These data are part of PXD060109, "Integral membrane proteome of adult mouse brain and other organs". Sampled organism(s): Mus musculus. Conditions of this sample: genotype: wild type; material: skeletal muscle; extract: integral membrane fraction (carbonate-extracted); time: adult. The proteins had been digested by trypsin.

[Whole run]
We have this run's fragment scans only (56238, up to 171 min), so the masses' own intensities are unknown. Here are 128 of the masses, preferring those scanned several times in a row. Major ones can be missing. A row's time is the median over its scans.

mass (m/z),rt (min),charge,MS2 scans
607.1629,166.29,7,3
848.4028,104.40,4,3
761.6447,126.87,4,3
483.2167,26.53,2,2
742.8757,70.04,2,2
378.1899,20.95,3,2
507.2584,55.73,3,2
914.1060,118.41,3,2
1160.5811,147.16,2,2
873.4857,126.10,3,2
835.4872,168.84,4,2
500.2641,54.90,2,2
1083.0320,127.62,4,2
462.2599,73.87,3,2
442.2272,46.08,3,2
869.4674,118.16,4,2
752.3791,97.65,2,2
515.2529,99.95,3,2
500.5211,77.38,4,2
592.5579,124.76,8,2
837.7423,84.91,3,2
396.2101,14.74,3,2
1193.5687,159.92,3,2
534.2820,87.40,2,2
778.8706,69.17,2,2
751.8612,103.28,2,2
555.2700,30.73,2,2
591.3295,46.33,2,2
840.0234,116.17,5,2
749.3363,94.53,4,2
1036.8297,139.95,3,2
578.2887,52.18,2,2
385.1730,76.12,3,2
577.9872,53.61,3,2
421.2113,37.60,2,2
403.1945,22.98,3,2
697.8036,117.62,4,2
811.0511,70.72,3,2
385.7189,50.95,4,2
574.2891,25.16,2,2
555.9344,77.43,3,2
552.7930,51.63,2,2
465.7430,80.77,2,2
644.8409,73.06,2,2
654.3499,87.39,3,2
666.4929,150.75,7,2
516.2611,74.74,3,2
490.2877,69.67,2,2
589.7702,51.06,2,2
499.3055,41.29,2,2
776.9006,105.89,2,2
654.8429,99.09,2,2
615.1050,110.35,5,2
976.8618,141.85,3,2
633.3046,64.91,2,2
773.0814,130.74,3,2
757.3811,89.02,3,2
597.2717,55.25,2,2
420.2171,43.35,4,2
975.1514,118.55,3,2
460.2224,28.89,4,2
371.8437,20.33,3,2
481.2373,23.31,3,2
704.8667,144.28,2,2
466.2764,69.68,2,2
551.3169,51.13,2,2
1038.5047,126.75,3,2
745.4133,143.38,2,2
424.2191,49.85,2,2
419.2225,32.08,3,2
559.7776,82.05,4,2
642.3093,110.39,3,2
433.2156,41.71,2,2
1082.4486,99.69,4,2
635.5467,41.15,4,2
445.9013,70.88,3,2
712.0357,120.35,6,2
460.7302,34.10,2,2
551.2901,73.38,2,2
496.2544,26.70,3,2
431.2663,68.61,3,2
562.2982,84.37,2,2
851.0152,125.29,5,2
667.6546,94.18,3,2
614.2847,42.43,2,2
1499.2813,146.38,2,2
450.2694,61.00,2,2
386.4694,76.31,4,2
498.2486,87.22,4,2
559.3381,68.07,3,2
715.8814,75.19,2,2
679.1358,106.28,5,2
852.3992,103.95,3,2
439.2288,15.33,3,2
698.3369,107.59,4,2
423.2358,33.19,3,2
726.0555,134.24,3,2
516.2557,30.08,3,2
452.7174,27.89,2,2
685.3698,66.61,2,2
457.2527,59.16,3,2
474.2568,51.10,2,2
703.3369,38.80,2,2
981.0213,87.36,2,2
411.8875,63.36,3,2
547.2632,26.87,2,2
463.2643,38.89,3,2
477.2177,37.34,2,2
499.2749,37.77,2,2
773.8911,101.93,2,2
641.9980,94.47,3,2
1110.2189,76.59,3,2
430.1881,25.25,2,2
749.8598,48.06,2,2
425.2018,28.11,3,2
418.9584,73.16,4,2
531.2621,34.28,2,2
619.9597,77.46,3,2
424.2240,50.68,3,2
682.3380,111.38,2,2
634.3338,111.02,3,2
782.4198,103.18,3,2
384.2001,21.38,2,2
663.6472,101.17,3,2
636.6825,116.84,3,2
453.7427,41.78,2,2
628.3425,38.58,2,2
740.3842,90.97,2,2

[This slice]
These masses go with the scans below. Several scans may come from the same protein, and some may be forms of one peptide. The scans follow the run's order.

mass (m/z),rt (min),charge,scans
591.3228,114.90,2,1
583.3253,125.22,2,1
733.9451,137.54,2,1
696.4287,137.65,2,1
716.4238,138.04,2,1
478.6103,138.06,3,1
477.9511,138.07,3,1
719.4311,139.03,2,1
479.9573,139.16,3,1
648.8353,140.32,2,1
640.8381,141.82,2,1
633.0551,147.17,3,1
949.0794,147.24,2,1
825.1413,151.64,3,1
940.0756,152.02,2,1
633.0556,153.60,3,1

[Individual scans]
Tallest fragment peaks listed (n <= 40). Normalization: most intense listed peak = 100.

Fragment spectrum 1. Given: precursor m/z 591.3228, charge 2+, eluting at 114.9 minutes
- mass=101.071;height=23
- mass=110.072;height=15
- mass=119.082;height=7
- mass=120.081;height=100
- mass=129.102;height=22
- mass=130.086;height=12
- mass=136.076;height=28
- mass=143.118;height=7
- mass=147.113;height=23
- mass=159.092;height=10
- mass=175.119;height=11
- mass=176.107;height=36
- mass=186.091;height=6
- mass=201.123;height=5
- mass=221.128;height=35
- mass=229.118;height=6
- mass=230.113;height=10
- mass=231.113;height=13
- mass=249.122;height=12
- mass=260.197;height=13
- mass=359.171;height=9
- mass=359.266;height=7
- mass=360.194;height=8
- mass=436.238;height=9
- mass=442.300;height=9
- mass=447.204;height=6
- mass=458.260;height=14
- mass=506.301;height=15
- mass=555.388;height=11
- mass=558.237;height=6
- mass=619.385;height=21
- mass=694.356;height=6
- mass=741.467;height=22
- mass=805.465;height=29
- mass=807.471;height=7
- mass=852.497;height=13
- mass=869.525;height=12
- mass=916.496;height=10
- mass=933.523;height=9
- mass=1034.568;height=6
Ions assigned: 120.081 [Imm-F], 221.128 [a2+], 805.465 [y6+], 147.113 [y1+], 101.071 [Imm-Q], 741.467 [y6-CH4SO+], 129.102 [y1-H2O+], 619.385 [y5+], 506.301 [y4+], 231.113 [b2-H2O+], 260.197 [y2+], 249.122 [b2+], 869.525 [y7-CH4SO+], 130.086 [y1-NH3+], 555.388 [y5-CH4SO+], 230.113 [TQ internal], 916.496 [y7-NH3+], 159.092 [Imm-W], 933.523 [y7+], 442.300 [y4-CH4SO+], 359.171 [b3-H2O+], 360.194 [LM(+15.99)V internal], 359.266 [y3+], 447.204 [WLM(+15.99) internal], 1034.568 [y8+]
Top hit: FTQWLM(+15.99)VLK
Estimated probability: 0.99

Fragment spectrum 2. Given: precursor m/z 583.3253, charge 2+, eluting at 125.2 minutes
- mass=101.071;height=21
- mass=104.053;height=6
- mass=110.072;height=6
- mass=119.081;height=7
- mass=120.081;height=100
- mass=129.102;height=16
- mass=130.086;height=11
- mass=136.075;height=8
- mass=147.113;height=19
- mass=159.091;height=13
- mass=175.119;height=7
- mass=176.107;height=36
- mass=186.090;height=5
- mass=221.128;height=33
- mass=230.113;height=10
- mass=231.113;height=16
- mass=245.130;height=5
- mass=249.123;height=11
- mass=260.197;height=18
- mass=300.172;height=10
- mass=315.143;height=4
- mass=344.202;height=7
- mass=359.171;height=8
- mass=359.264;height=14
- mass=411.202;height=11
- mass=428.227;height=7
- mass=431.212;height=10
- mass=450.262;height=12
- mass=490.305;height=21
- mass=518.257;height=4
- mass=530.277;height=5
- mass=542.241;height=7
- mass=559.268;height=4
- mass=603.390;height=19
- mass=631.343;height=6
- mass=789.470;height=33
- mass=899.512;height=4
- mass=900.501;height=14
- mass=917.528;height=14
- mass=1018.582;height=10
Relative to scan 1, the neutral mass is about 16.00 Da lighter. The peaks in common include scan 1's b2+, y1+, y2+ and y3+. Moved by the same mass: that scan's y4+ to 490.305, y5+ to 603.390, y6+ to 789.470, y7+ to 917.528, y8+ to 1018.582.
Ions assigned: 120.081 [Imm-F], 221.128 [a2+], 789.470 [y6+], 490.305 [y4+], 101.071 [Imm-Q], 603.390 [y5+], 147.113 [y1+], 260.197 [y2+], 129.102 [y1-H2O+], 231.113 [b2-H2O+], 359.264 [y3+], 917.528 [y7+], 900.501 [y7-NH3+], 159.091 [Imm-W], 130.086 [y1-NH3+], 249.123 [b2+], 300.172 [WL internal], 431.212 [WLM internal], 230.113 [TQ internal], 1018.582 [y8+], 359.171 [b3-H2O+], 344.202 [LMV internal], 428.227 [QWL internal], 104.053 [Imm-M], 530.277 [WLMV internal], 245.130 [LM internal], 315.143 [QW internal], 559.268 [QWLM internal]
Top hit: FTQWLMVLK
Estimated probability: 0.99

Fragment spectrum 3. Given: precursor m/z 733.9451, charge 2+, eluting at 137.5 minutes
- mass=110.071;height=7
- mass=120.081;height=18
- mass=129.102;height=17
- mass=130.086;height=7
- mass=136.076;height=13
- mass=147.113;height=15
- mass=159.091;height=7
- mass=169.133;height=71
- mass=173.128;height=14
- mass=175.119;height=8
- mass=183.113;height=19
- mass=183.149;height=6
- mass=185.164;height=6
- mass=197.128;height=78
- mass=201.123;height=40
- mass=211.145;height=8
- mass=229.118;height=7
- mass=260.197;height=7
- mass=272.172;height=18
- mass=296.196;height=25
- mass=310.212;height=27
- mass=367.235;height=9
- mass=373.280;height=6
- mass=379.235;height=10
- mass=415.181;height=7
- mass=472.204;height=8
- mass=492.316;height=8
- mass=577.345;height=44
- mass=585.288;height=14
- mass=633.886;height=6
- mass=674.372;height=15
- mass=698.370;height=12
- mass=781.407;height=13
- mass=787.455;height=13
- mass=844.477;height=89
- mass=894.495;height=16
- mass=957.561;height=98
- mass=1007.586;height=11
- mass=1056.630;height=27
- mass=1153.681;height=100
Ions assigned: 1153.681 [y10+], 957.561 [y8+], 844.477 [y7+], 197.128 [PV internal], 169.133 [PV-CO internal], 577.345 [y10++], 201.123 [b2+], 310.212 [LPV internal], 1056.630 [y9+], 296.196 [b3-H2O+], 183.113 [b2-H2O+], 129.102 [y1-H2O+], 147.113 [y1+], 674.372 [y5+], 173.128 [a2+], 787.455 [y6+], 367.235 [PVIG internal], 472.204 [GLDE(+57.02) internal], 211.145 [LP internal], 492.316 [b5-H2O+], 415.181 [LDE(+57.02) internal], 260.197 [y2+], 229.118 [LD internal], 130.086 [y1-NH3+], 373.280 [y3+], 183.149 [LP-CO internal], 633.886 [y11++]
Top hit: ISLPVIGLDE(+57.02)LLK
Estimated probability: 0.40
Could also be: ISLPVIGLD(+57.02)ELLK, probability 0.35
These differ only in where the modification sits.

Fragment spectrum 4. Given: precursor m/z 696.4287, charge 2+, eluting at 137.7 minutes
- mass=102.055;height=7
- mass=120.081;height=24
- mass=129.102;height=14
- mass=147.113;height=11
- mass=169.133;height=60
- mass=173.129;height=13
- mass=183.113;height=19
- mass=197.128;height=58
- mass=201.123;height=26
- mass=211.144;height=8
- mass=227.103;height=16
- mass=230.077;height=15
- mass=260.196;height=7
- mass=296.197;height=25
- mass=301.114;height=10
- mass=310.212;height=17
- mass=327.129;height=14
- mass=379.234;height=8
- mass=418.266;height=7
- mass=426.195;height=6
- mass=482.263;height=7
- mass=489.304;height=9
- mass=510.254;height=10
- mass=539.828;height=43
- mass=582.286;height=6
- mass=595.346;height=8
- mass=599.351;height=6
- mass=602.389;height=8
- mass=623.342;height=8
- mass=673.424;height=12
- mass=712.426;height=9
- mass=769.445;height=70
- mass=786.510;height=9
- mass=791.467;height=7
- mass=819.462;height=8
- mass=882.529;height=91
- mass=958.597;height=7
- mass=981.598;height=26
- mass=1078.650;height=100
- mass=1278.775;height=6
Ions assigned: 1078.650 [y10+], 882.529 [y8+], 769.445 [y7+], 169.133 [PV-CO internal], 197.128 [PV internal], 539.828 [y10++], 981.598 [y9+], 201.123 [b2+], 296.197 [b3-H2O+], 183.113 [b2-H2O+], 310.212 [LPV internal], 129.102 [y1-H2O+], 173.129 [a2+], 147.113 [y1+], 712.426 [y6+], 211.144 [LP internal], 102.055 [Imm-E], 260.196 [y2+], 1278.775 [y12+]
Top hit: ISLPVIGLD(-18.01)ELLK
Estimated probability: 0.70
Could also be: ISLPVIGLDE(-18.01)LLK, probability 0.20
These differ only in where the modification sits.

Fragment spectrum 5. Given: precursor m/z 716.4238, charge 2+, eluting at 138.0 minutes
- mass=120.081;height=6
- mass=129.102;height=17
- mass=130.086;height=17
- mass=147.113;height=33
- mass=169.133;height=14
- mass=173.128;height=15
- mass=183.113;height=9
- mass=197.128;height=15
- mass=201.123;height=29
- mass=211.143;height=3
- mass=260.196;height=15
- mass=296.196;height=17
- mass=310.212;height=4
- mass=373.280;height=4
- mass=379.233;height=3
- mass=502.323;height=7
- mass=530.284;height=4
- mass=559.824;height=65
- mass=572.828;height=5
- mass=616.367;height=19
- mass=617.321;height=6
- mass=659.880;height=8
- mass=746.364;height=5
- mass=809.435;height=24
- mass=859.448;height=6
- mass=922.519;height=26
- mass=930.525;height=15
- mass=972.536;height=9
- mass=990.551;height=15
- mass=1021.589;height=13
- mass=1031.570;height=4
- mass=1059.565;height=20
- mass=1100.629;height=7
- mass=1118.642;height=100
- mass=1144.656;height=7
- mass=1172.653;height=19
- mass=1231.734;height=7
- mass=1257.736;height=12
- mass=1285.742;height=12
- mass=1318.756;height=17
Ions assigned: 1118.642 [y10+], 559.824 [y10++], 147.113 [y1+], 201.123 [b2+], 922.519 [y8+], 809.435 [y7+], 1059.565 [b10+], 1172.653 [b11+], 616.367 [y11++], 130.086 [y1-NH3+], 296.196 [b3-H2O+], 1318.756 [y12+], 129.102 [y1-H2O+], 930.525 [b9+], 173.128 [a2+], 197.128 [PV internal], 260.196 [y2+], 169.133 [PV-CO internal], 1021.589 [y9+], 1257.736 [a12+], 1285.742 [b12+], 183.113 [b2-H2O+], 659.880 [y12++], 1231.734 [y11+], 1144.656 [a11+], 1100.629 [y10-H2O+], 502.323 [y4+], 617.321 [PVIGLD(+21.98) internal], 310.212 [LPV internal], 1031.570 [a10+], 373.280 [y3+], 211.143 [LP internal]
Top hit: ISLPVIGLDELLK, carrying a sodium ion in place of a proton (+21.982 Da) at an undetermined site
Estimated probability: 0.90

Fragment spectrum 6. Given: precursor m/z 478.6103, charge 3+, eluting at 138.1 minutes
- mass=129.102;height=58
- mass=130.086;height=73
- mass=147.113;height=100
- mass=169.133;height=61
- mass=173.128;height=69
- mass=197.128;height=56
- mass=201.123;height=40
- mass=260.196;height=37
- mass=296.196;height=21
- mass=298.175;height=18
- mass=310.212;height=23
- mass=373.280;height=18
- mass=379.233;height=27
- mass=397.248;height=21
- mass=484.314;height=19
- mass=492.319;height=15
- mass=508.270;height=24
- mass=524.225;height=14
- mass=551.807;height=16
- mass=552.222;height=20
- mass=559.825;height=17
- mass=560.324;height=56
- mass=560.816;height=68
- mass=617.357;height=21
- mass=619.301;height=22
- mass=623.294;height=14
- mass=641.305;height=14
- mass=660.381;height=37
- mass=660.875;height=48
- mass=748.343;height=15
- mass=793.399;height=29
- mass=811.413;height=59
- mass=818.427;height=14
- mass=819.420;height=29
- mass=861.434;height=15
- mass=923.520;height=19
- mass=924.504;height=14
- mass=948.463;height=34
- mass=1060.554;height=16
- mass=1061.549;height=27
Relative to scan 5, the neutral mass is about 1.98 Da heavier. Shared peaks include scan 5's b2+, y1+, y2+ and y3+. Shifted by that mass, divided by the ion's charge: scan 5's b10+ to 1061.549, y7+ to 811.413, y8+ to 924.504, y10++ to 560.816, y11++ to 617.357.
Ions assigned: 147.113 [y1+], 130.086 [y1-NH3+], 173.128 [a2+], 560.816 [y10++], 169.133 [PV-CO internal], 811.413 [y7+], 129.102 [y1-H2O+], 197.128 [PV internal], 660.875 [y12++], 201.123 [b2+], 260.196 [y2+], 793.399 [y7-H2O+], 1061.549 [b10+], 310.212 [LPV internal], 619.301 [PVIGLD(+23.96) internal], 617.357 [y11++], 296.196 [b3-H2O+], 484.314 [y4-H2O+], 373.280 [y3+], 298.175 [SLP internal], 551.807 [y10-H2O++], 492.319 [b5-H2O+], 924.504 [y8+], 641.305 [y5+], 623.294 [y5-H2O+]
Top hit: ISLPVIGLDELLK, carrying an aluminium ion in place of three protons (+23.958 Da) at an undetermined site
Estimated probability: 0.90

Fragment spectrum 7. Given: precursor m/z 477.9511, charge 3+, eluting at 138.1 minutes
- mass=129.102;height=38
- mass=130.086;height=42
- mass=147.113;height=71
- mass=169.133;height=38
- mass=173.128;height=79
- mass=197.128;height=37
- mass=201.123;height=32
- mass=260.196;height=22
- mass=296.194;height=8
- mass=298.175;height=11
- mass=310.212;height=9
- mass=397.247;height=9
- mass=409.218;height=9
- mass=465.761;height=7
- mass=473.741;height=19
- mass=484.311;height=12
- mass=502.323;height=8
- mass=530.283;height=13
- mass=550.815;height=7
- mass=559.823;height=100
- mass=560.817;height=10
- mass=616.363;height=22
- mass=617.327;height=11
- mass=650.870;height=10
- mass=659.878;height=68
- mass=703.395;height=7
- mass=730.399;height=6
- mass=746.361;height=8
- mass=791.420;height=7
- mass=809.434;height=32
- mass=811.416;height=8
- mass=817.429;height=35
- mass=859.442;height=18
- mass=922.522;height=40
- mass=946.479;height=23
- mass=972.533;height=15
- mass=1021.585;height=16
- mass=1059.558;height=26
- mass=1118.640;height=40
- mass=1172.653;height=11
The same neutral mass as scan 5, in a different charge state and at about the same time. Shared peaks include scan 5's y4+, y7+, y8+, y9+, y10+, y10++, y11++ and y12++.
Ions assigned: 559.823 [y10++], 173.128 [a2+], 147.113 [y1+], 659.878 [y12++], 130.086 [y1-NH3+], 922.522 [y8+], 1118.640 [y10+], 169.133 [PV-CO internal], 129.102 [y1-H2O+], 197.128 [PV internal], 809.434 [y7+], 201.123 [b2+], 1059.558 [b10+], 616.363 [y11++], 260.196 [y2+], 1021.585 [y9+], 484.311 [y4-H2O+], 1172.653 [b11+], 298.175 [SLP internal], 617.327 [PVIGLD(+21.98) internal], 650.870 [y12-H2O++], 310.212 [LPV internal], 502.323 [y4+], 296.194 [b3-H2O+], 550.815 [y10-H2O++], 791.420 [y7-H2O+]
Top hit: ISLPVIGLDELLK with a sodium ion in place of a proton (+21.982 Da) (unlocalised)
Estimated probability: 0.90

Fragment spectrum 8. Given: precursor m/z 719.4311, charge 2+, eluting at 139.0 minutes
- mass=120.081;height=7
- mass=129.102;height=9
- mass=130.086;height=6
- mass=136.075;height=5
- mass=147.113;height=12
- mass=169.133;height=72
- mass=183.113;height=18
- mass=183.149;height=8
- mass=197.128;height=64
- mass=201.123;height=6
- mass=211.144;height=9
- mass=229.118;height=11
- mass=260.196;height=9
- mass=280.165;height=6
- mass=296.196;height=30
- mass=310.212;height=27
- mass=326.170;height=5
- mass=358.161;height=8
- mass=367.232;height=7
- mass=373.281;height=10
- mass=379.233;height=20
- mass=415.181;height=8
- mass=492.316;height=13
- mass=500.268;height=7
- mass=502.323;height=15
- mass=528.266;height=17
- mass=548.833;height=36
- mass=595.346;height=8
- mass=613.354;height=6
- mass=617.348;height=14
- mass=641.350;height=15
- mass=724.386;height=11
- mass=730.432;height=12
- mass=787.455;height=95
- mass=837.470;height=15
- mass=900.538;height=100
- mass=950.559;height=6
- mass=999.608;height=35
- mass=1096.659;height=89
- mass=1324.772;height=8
Ions assigned: 900.538 [y8+], 787.455 [y7+], 1096.659 [y10+], 169.133 [PV-CO internal], 197.128 [PV internal], 548.833 [y10++], 999.608 [y9+], 310.212 [LPV internal], 502.323 [y4+], 617.348 [y5+], 147.113 [y1+], 730.432 [y6+], 229.118 [b2+], 373.281 [y3+], 260.196 [y2+], 129.102 [y1-H2O+], 211.144 [LP internal], 415.181 [GLDE internal], 595.346 [PVIGLD internal], 358.161 [LDE internal], 1324.772 [y12+], 183.149 [LP-CO internal], 367.232 [PVIG internal], 201.123 [a2+], 130.086 [y1-NH3+], 326.170 [S(+27.99)LP internal]
Top hit: IS(+27.99)LPVIGLDELLK
Estimated probability: 0.25
Could also be: (+27.99)-ISLPVIGLDELLK, probability 0.10
These differ only in where the modification sits.

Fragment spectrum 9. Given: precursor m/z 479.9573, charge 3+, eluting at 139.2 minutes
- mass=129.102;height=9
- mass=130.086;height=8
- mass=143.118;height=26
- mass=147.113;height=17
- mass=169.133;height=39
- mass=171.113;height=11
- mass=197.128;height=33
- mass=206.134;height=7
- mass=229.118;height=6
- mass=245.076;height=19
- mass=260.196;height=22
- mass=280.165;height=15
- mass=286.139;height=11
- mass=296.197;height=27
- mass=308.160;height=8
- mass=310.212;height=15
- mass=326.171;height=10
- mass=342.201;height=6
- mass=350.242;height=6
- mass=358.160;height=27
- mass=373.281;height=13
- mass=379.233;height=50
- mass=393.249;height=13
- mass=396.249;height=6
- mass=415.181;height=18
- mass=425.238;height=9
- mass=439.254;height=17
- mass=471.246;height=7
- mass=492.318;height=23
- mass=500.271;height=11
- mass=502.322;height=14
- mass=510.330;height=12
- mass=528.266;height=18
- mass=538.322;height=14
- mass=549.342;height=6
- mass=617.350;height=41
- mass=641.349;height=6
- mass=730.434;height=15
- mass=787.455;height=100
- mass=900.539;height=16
Relative to scan 6, the neutral mass is about 4.04 Da heavier. The peaks in common include that scan's y1+, y2+ and y3+.
Ions assigned: 787.455 [y7+], 617.350 [y5+], 358.160 [LDE internal], 260.196 [y2+], 415.181 [GLDE internal], 439.254 [b4+], 147.113 [y1+], 900.539 [y8+], 730.434 [y6+], 310.212 [LPV internal], 502.322 [y4+], 538.322 [b5+], 373.281 [y3+], 510.330 [a5+], 286.139 [GLD internal], 129.102 [y1-H2O+], 130.086 [y1-NH3+], 471.246 [LDEL internal], 229.118 [b2+], 342.201 [b3+]
Top hit: (+27.99)-ISLPVIGLDELLK
Estimated probability: 0.80
Could also be: IS(+27.99)LPVIGLDELLK, probability 0.10
These differ only in where the modification sits.

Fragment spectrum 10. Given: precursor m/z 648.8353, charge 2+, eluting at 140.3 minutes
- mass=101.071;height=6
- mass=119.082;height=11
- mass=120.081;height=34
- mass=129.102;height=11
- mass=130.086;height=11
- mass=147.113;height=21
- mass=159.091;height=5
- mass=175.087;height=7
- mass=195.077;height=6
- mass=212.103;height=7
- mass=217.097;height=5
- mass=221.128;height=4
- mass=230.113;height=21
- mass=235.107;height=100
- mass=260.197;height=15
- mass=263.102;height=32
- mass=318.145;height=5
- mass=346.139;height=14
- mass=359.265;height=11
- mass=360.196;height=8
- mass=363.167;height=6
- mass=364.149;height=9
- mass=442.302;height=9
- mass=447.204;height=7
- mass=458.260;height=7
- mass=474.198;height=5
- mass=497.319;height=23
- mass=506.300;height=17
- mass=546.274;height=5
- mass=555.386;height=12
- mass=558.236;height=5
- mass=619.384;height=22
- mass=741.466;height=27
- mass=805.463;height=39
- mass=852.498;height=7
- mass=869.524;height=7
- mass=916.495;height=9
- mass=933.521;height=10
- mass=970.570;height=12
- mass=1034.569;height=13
Against scan 1, this peptide measures about 115.02 Da heavier. Recurring here: that scan's y1+, y2+, y3+, y4+, y5+, y6+, y7+ and y8+. Moved by the same mass: that scan's b2+ to 364.149 (b3+ here).
Ions assigned: 235.107 [a2+], 805.463 [y6+], 120.081 [Imm-F], 263.102 [b2+], 741.466 [y6-CH4SO+], 619.384 [y5+], 147.113 [y1+], 230.113 [TQ internal], 506.300 [y4+], 260.197 [y2+], 346.139 [b3-H2O+], 1034.569 [y8+], 970.570 [y8-CH4SO+], 555.386 [y5-CH4SO+], 130.086 [y1-NH3+], 129.102 [y1-H2O+], 359.265 [y3+], 933.521 [y7+], 916.495 [y7-NH3+], 364.149 [b3+], 442.302 [y4-CH4SO+], 360.196 [LM(+15.99)V internal], 869.524 [y7-CH4SO+], 447.204 [WLM(+15.99) internal], 212.103 [TQ-H2O internal], 101.071 [Imm-Q], 546.274 [WLM(+15.99)V internal], 474.198 [b4-H2O+], 159.091 [Imm-W]
Top hit: DFTQWLM(+15.99)VLK
Estimated probability: 0.99

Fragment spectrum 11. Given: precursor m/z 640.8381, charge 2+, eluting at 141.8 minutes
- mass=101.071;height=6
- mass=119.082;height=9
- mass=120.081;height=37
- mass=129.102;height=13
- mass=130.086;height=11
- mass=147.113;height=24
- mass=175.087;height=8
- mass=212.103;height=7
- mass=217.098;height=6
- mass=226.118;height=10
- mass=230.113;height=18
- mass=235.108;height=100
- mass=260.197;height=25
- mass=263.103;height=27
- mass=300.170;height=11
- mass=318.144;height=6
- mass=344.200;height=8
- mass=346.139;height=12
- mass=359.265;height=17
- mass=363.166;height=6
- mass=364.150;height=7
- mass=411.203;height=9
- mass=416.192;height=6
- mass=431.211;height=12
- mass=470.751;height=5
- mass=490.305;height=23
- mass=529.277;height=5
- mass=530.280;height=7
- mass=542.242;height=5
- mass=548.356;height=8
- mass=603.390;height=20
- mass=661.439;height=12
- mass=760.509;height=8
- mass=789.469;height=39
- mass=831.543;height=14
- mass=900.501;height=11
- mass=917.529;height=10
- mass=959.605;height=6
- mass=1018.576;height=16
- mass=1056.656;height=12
Relative to scan 10, this peptide measures about 15.99 Da lighter. Recurring here: scan 10's b2+, b3+, y1+, y2+ and y3+. Shifted by that mass: that scan's y4+ to 490.305, y5+ to 603.390, y6+ to 789.469, y7+ to 917.529, y8+ to 1018.576.
Ions assigned: 235.108 [a2+], 789.469 [y6+], 120.081 [Imm-F], 263.103 [b2+], 260.197 [y2+], 147.113 [y1+], 490.305 [y4+], 603.390 [y5+], 230.113 [TQ internal], 359.265 [y3+], 1018.576 [y8+], 129.102 [y1-H2O+], 431.211 [WLM internal], 346.139 [b3-H2O+], 300.170 [WL internal], 130.086 [y1-NH3+], 900.501 [y7-NH3+], 917.529 [y7+], 344.200 [LMV internal], 364.150 [b3+], 530.280 [WLMV internal], 212.103 [TQ-H2O internal], 101.071 [Imm-Q], 416.192 [TQW internal], 529.277 [TQWL internal]
Top hit: DFTQWLMVLK
Estimated probability: 0.99

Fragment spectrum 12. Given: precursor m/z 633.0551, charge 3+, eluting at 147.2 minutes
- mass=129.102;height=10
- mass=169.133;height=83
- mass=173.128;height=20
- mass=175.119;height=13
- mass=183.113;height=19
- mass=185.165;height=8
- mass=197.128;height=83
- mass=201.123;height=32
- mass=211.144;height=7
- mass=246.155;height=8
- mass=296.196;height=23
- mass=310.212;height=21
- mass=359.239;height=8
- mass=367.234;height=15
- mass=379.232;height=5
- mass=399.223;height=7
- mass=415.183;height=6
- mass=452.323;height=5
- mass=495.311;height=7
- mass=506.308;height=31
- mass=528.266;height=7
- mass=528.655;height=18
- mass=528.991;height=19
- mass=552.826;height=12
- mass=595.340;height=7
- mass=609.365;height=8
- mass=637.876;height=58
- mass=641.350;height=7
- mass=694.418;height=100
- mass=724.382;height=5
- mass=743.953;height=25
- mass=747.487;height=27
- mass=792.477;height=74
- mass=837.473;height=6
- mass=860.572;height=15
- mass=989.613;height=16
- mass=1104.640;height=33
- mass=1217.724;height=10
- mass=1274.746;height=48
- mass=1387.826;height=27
Relative to scan 6, the neutral mass is about 463.33 Da heavier. The peaks in common include scan 6's b2+. Moved by the same mass, divided by the ion's charge: that scan's y5+ to 1104.640 (y9+ here), y7+ to 1274.746 (y11+ here), y8+ to 1387.826 (y12+ here), y10++ to 792.477 (y14++ here).
Ions assigned: 694.418 [y12++], 169.133 [PV-CO internal], 197.128 [PV internal], 792.477 [y14++], 637.876 [y11++], 1274.746 [y11+], 1104.640 [y9+], 201.123 [b2+], 506.308 [y4+], 747.487 [y6+], 1387.826 [y12+], 743.953 [y13++], 296.196 [b3-H2O+], 310.212 [LPV internal], 173.128 [a2+], 528.991 [y14+++ 13C], 183.113 [b2-H2O+], 528.655 [y14+++], 989.613 [y8+], 367.234 [PVIG internal], 860.572 [y7+], 175.119 [y1+], 552.826 [y9++], 1217.724 [y10+], 609.365 [y10++], 359.239 [y3+], 246.155 [y2+], 399.223 [IGLD internal], 495.311 [y8++], 211.144 [LP internal], 415.183 [GLDE internal]
Top hit: ISLPVIGLDELLKFIAR
Estimated probability: 0.99

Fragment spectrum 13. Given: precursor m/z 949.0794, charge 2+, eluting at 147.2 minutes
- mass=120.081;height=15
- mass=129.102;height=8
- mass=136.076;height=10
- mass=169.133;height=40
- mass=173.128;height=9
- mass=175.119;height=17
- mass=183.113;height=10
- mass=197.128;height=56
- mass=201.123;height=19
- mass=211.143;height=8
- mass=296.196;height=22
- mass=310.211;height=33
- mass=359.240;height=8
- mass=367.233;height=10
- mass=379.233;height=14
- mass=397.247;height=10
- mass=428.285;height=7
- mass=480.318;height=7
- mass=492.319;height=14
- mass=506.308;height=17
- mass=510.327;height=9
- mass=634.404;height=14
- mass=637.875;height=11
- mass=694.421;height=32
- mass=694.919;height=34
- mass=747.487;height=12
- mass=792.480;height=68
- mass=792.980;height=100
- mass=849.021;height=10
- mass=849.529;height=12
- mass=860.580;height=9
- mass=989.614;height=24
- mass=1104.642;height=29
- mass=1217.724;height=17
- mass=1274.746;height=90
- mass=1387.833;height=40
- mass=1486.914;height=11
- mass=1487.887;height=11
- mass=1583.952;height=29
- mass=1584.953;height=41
Same neutral mass as scan 12, in a different charge state and at about the same time. Recurring here: that scan's y8+, y9+, y10+, y11+, y11++, y12+, y12++ and y14++.
Ions assigned: 792.980 [y14++ 13C], 1274.746 [y11+], 792.480 [y14++], 197.128 [PV internal], 1584.953 [y14+ 13C], 1387.833 [y12+], 169.133 [PV-CO internal], 694.919 [y12++ 13C], 310.211 [LPV internal], 694.421 [y12++], 1104.642 [y9+], 1583.952 [y14+], 989.614 [y8+], 296.196 [b3-H2O+], 201.123 [b2+], 1217.724 [y10+], 175.119 [y1+], 506.308 [y4+], 120.081 [Imm-F], 492.319 [b5-H2O+], 634.404 [y5+], 747.487 [y6+], 849.529 [y15++ 13C], 637.875 [y11++], 367.233 [PVIG internal], 397.247 [SLPV internal], 183.113 [b2-H2O+], 849.021 [y15++], 173.128 [a2+], 510.327 [b5+], 860.580 [y7+], 359.240 [y3+], 211.143 [LP internal], 480.318 [PVIGL internal]
Top hit: ISLPVIGLDELLKFIAR
Estimated probability: 0.99

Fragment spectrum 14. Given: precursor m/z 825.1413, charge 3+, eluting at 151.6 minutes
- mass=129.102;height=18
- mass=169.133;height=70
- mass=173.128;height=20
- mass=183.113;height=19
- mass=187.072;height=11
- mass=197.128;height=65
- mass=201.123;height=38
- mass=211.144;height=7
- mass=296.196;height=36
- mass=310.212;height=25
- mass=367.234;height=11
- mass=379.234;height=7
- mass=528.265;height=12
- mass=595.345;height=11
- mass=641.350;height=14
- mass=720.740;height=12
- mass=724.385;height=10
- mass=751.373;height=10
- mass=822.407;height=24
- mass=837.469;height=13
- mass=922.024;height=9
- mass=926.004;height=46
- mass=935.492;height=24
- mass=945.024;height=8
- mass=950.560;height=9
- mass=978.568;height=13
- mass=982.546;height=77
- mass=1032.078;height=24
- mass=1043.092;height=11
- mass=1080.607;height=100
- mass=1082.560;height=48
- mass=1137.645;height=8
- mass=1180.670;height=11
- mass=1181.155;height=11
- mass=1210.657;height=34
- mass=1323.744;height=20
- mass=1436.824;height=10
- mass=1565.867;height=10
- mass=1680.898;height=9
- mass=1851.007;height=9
Against scan 13, the neutral mass is about 576.26 Da heavier. Recurring here: scan 13's b2+. Moved by the same mass: that scan's y1+ to 751.373 (y6+ here), y3+ to 935.492 (y8+ here), y4+ to 1082.560 (y9+ here), y5+ to 1210.657 (y10+ here), y6+ to 1323.744 (y11+ here).
Ions assigned: 1080.607 [y19++], 982.546 [y17++], 169.133 [PV-CO internal], 197.128 [PV internal], 1082.560 [y9+], 926.004 [y16++], 201.123 [b2+], 296.196 [b3-H2O+], 1210.657 [y10+], 310.212 [LPV internal], 822.407 [y7+], 1032.078 [y18++], 935.492 [y8+], 173.128 [a2+], 1323.744 [y11+], 183.113 [b2-H2O+], 720.740 [y19+++], 367.234 [PVIG internal], 1180.670 [y21++], 187.072 [y2-H2O+], 595.345 [PVIGLD internal], 751.373 [y6+], 1436.824 [y12+], 1565.867 [y13+], 1680.898 [y14+], 1851.007 [y16+], 211.144 [LP internal]
Top hit: ISLPVIGLDELLKFIARNYLEG
Estimated probability: 0.99

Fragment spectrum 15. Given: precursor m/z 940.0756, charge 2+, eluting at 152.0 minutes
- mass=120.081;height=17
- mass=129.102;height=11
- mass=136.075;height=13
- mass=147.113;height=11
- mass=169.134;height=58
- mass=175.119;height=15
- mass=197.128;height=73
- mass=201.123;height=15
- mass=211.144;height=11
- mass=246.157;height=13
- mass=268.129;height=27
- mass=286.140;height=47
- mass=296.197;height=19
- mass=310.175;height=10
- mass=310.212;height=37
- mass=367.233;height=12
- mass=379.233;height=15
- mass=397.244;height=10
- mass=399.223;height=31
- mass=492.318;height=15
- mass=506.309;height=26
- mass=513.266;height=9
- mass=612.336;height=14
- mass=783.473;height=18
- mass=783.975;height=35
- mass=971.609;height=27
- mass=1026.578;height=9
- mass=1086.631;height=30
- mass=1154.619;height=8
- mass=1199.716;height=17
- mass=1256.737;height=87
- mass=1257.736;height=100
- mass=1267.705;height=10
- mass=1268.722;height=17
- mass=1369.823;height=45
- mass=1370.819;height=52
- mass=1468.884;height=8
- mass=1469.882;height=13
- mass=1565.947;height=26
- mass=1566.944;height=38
Against scan 12, the neutral mass is about 18.01 Da lighter. The peaks in common include that scan's b2+, y1+, y2+ and y4+. Moved by the same mass: scan 12's y8+ to 971.609, y9+ to 1086.631, y10+ to 1199.716, y11+ to 1256.737, y12+ to 1369.823.
Ions assigned: 1257.736 [y11+ 13C], 1256.737 [y11+], 1370.819 [y12+ 13C], 286.140 [GLD internal], 1369.823 [y12+], 1566.944 [y14+ 13C], 310.212 [LPV internal], 399.223 [IGLD internal], 1086.631 [y9+], 971.609 [y8+], 506.309 [y4+], 1565.947 [y14+], 296.197 [b3-H2O+], 783.473 [y14++], 120.081 [Imm-F], 1199.716 [y10+], 201.123 [b2+], 492.318 [b5-H2O+], 175.119 [y1+], 246.157 [y2+], 1469.882 [y13+ 13C], 367.233 [PVIG internal], 397.244 [SLPV internal], 1468.884 [y13+]
Top hit: ISLPVIGLDE(-18.01)LLKFIAR
Estimated probability: 0.75
Could also be: ISLPVIGLD(-18.01)ELLKFIAR, probability 0.10
These differ only in where the modification sits.

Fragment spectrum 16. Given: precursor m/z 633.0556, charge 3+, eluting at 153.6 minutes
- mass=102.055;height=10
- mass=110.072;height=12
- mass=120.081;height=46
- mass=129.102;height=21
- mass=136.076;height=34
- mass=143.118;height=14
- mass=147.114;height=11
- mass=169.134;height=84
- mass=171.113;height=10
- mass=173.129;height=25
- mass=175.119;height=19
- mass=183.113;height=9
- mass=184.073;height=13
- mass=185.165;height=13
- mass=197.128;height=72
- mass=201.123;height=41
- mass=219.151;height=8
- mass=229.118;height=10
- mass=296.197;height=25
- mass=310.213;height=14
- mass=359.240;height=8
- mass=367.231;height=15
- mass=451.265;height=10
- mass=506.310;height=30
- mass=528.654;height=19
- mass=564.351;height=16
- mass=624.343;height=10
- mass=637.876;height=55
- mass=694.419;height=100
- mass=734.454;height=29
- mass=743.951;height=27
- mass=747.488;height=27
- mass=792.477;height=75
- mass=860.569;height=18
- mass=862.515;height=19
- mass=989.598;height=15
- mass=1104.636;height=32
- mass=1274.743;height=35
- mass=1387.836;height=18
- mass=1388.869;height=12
The same neutral mass as scan 13, in a different charge state, but 6 min later. The peaks in common include that scan's y6+, y7+, y9+, y11+, y11++, y12+, y12++ and y14++.
Ions assigned: 694.419 [y12++], 169.134 [PV-CO internal], 792.477 [y14++], 197.128 [PV internal], 637.876 [y11++], 120.081 [Imm-F], 201.123 [b2+], 1274.743 [y11+], 1104.636 [y9+], 506.310 [y4+], 743.951 [y13++], 747.488 [y6+], 173.129 [a2+], 296.197 [b3-H2O+], 175.119 [y1+], 528.654 [y14+++], 1387.836 [y12+], 860.569 [y7+], 367.231 [PVIG internal], 310.213 [LPV internal], 229.118 [LD internal], 102.055 [Imm-E], 183.113 [b2-H2O+], 359.240 [y3+]
Top hit: ISLPVIGLDELLKFIAR
Estimated probability: 0.99
Likely co-fragmented peptide: GLYQGFSVSVQGIIIYR (3+), giving 171.113 [b2+], 451.265 [y3+], 564.351 [y4+], 734.454 [y6+], 862.515 [y7+]

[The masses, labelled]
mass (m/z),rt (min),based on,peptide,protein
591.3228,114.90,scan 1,FTQWLM(+15.99)VLK,Atp2a1
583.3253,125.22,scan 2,FTQWLMVLK,Atp2a1
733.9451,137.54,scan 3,ISLPVIGLDE(+57.02)LLK (only a guess),"Atp2a1, if the peptide is right"
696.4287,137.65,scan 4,ISLPVIGLD(-18.01)ELLK (site uncertain),Atp2a1
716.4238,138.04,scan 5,"ISLPVIGLDELLK plus a sodium ion in place of a proton (+21.982 Da), site not determined",Atp2a1
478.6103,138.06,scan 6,ISLPVIGLDELLK + an aluminium ion in place of three protons (+23.958 Da) (site open),Atp2a1
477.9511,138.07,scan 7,ISLPVIGLDELLK + a sodium ion in place of a proton (+21.982 Da) (site open),Atp2a1
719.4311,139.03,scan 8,IS(+27.99)LPVIGLDELLK (only a guess),"Atp2a1, if the peptide is right"
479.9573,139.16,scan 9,(+27.99)-ISLPVIGLDELLK (site uncertain),Atp2a1
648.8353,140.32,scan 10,DFTQWLM(+15.99)VLK,Atp2a1
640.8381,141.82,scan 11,DFTQWLMVLK,Atp2a1
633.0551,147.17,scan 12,ISLPVIGLDELLKFIAR,Atp2a1
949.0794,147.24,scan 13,ISLPVIGLDELLKFIAR,Atp2a1
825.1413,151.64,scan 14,ISLPVIGLDELLKFIARNYLEG,Atp2a1
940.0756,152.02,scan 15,ISLPVIGLDE(-18.01)LLKFIAR (site uncertain),Atp2a1
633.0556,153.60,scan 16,ISLPVIGLDELLKFIAR,Atp2a1

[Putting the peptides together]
- Scans 1, 2, 4, 5, 6, 7, 9, 10, 11, 12, 13, 14, 15 and 16: 5 peptides of Sarcoplasmic/endoplasmic reticulum calcium ATPase 1 (Atp2a1, Q8R429). These scans cover residues 963-994 of its 994 residues. Scans 3 and 8 may belong here too.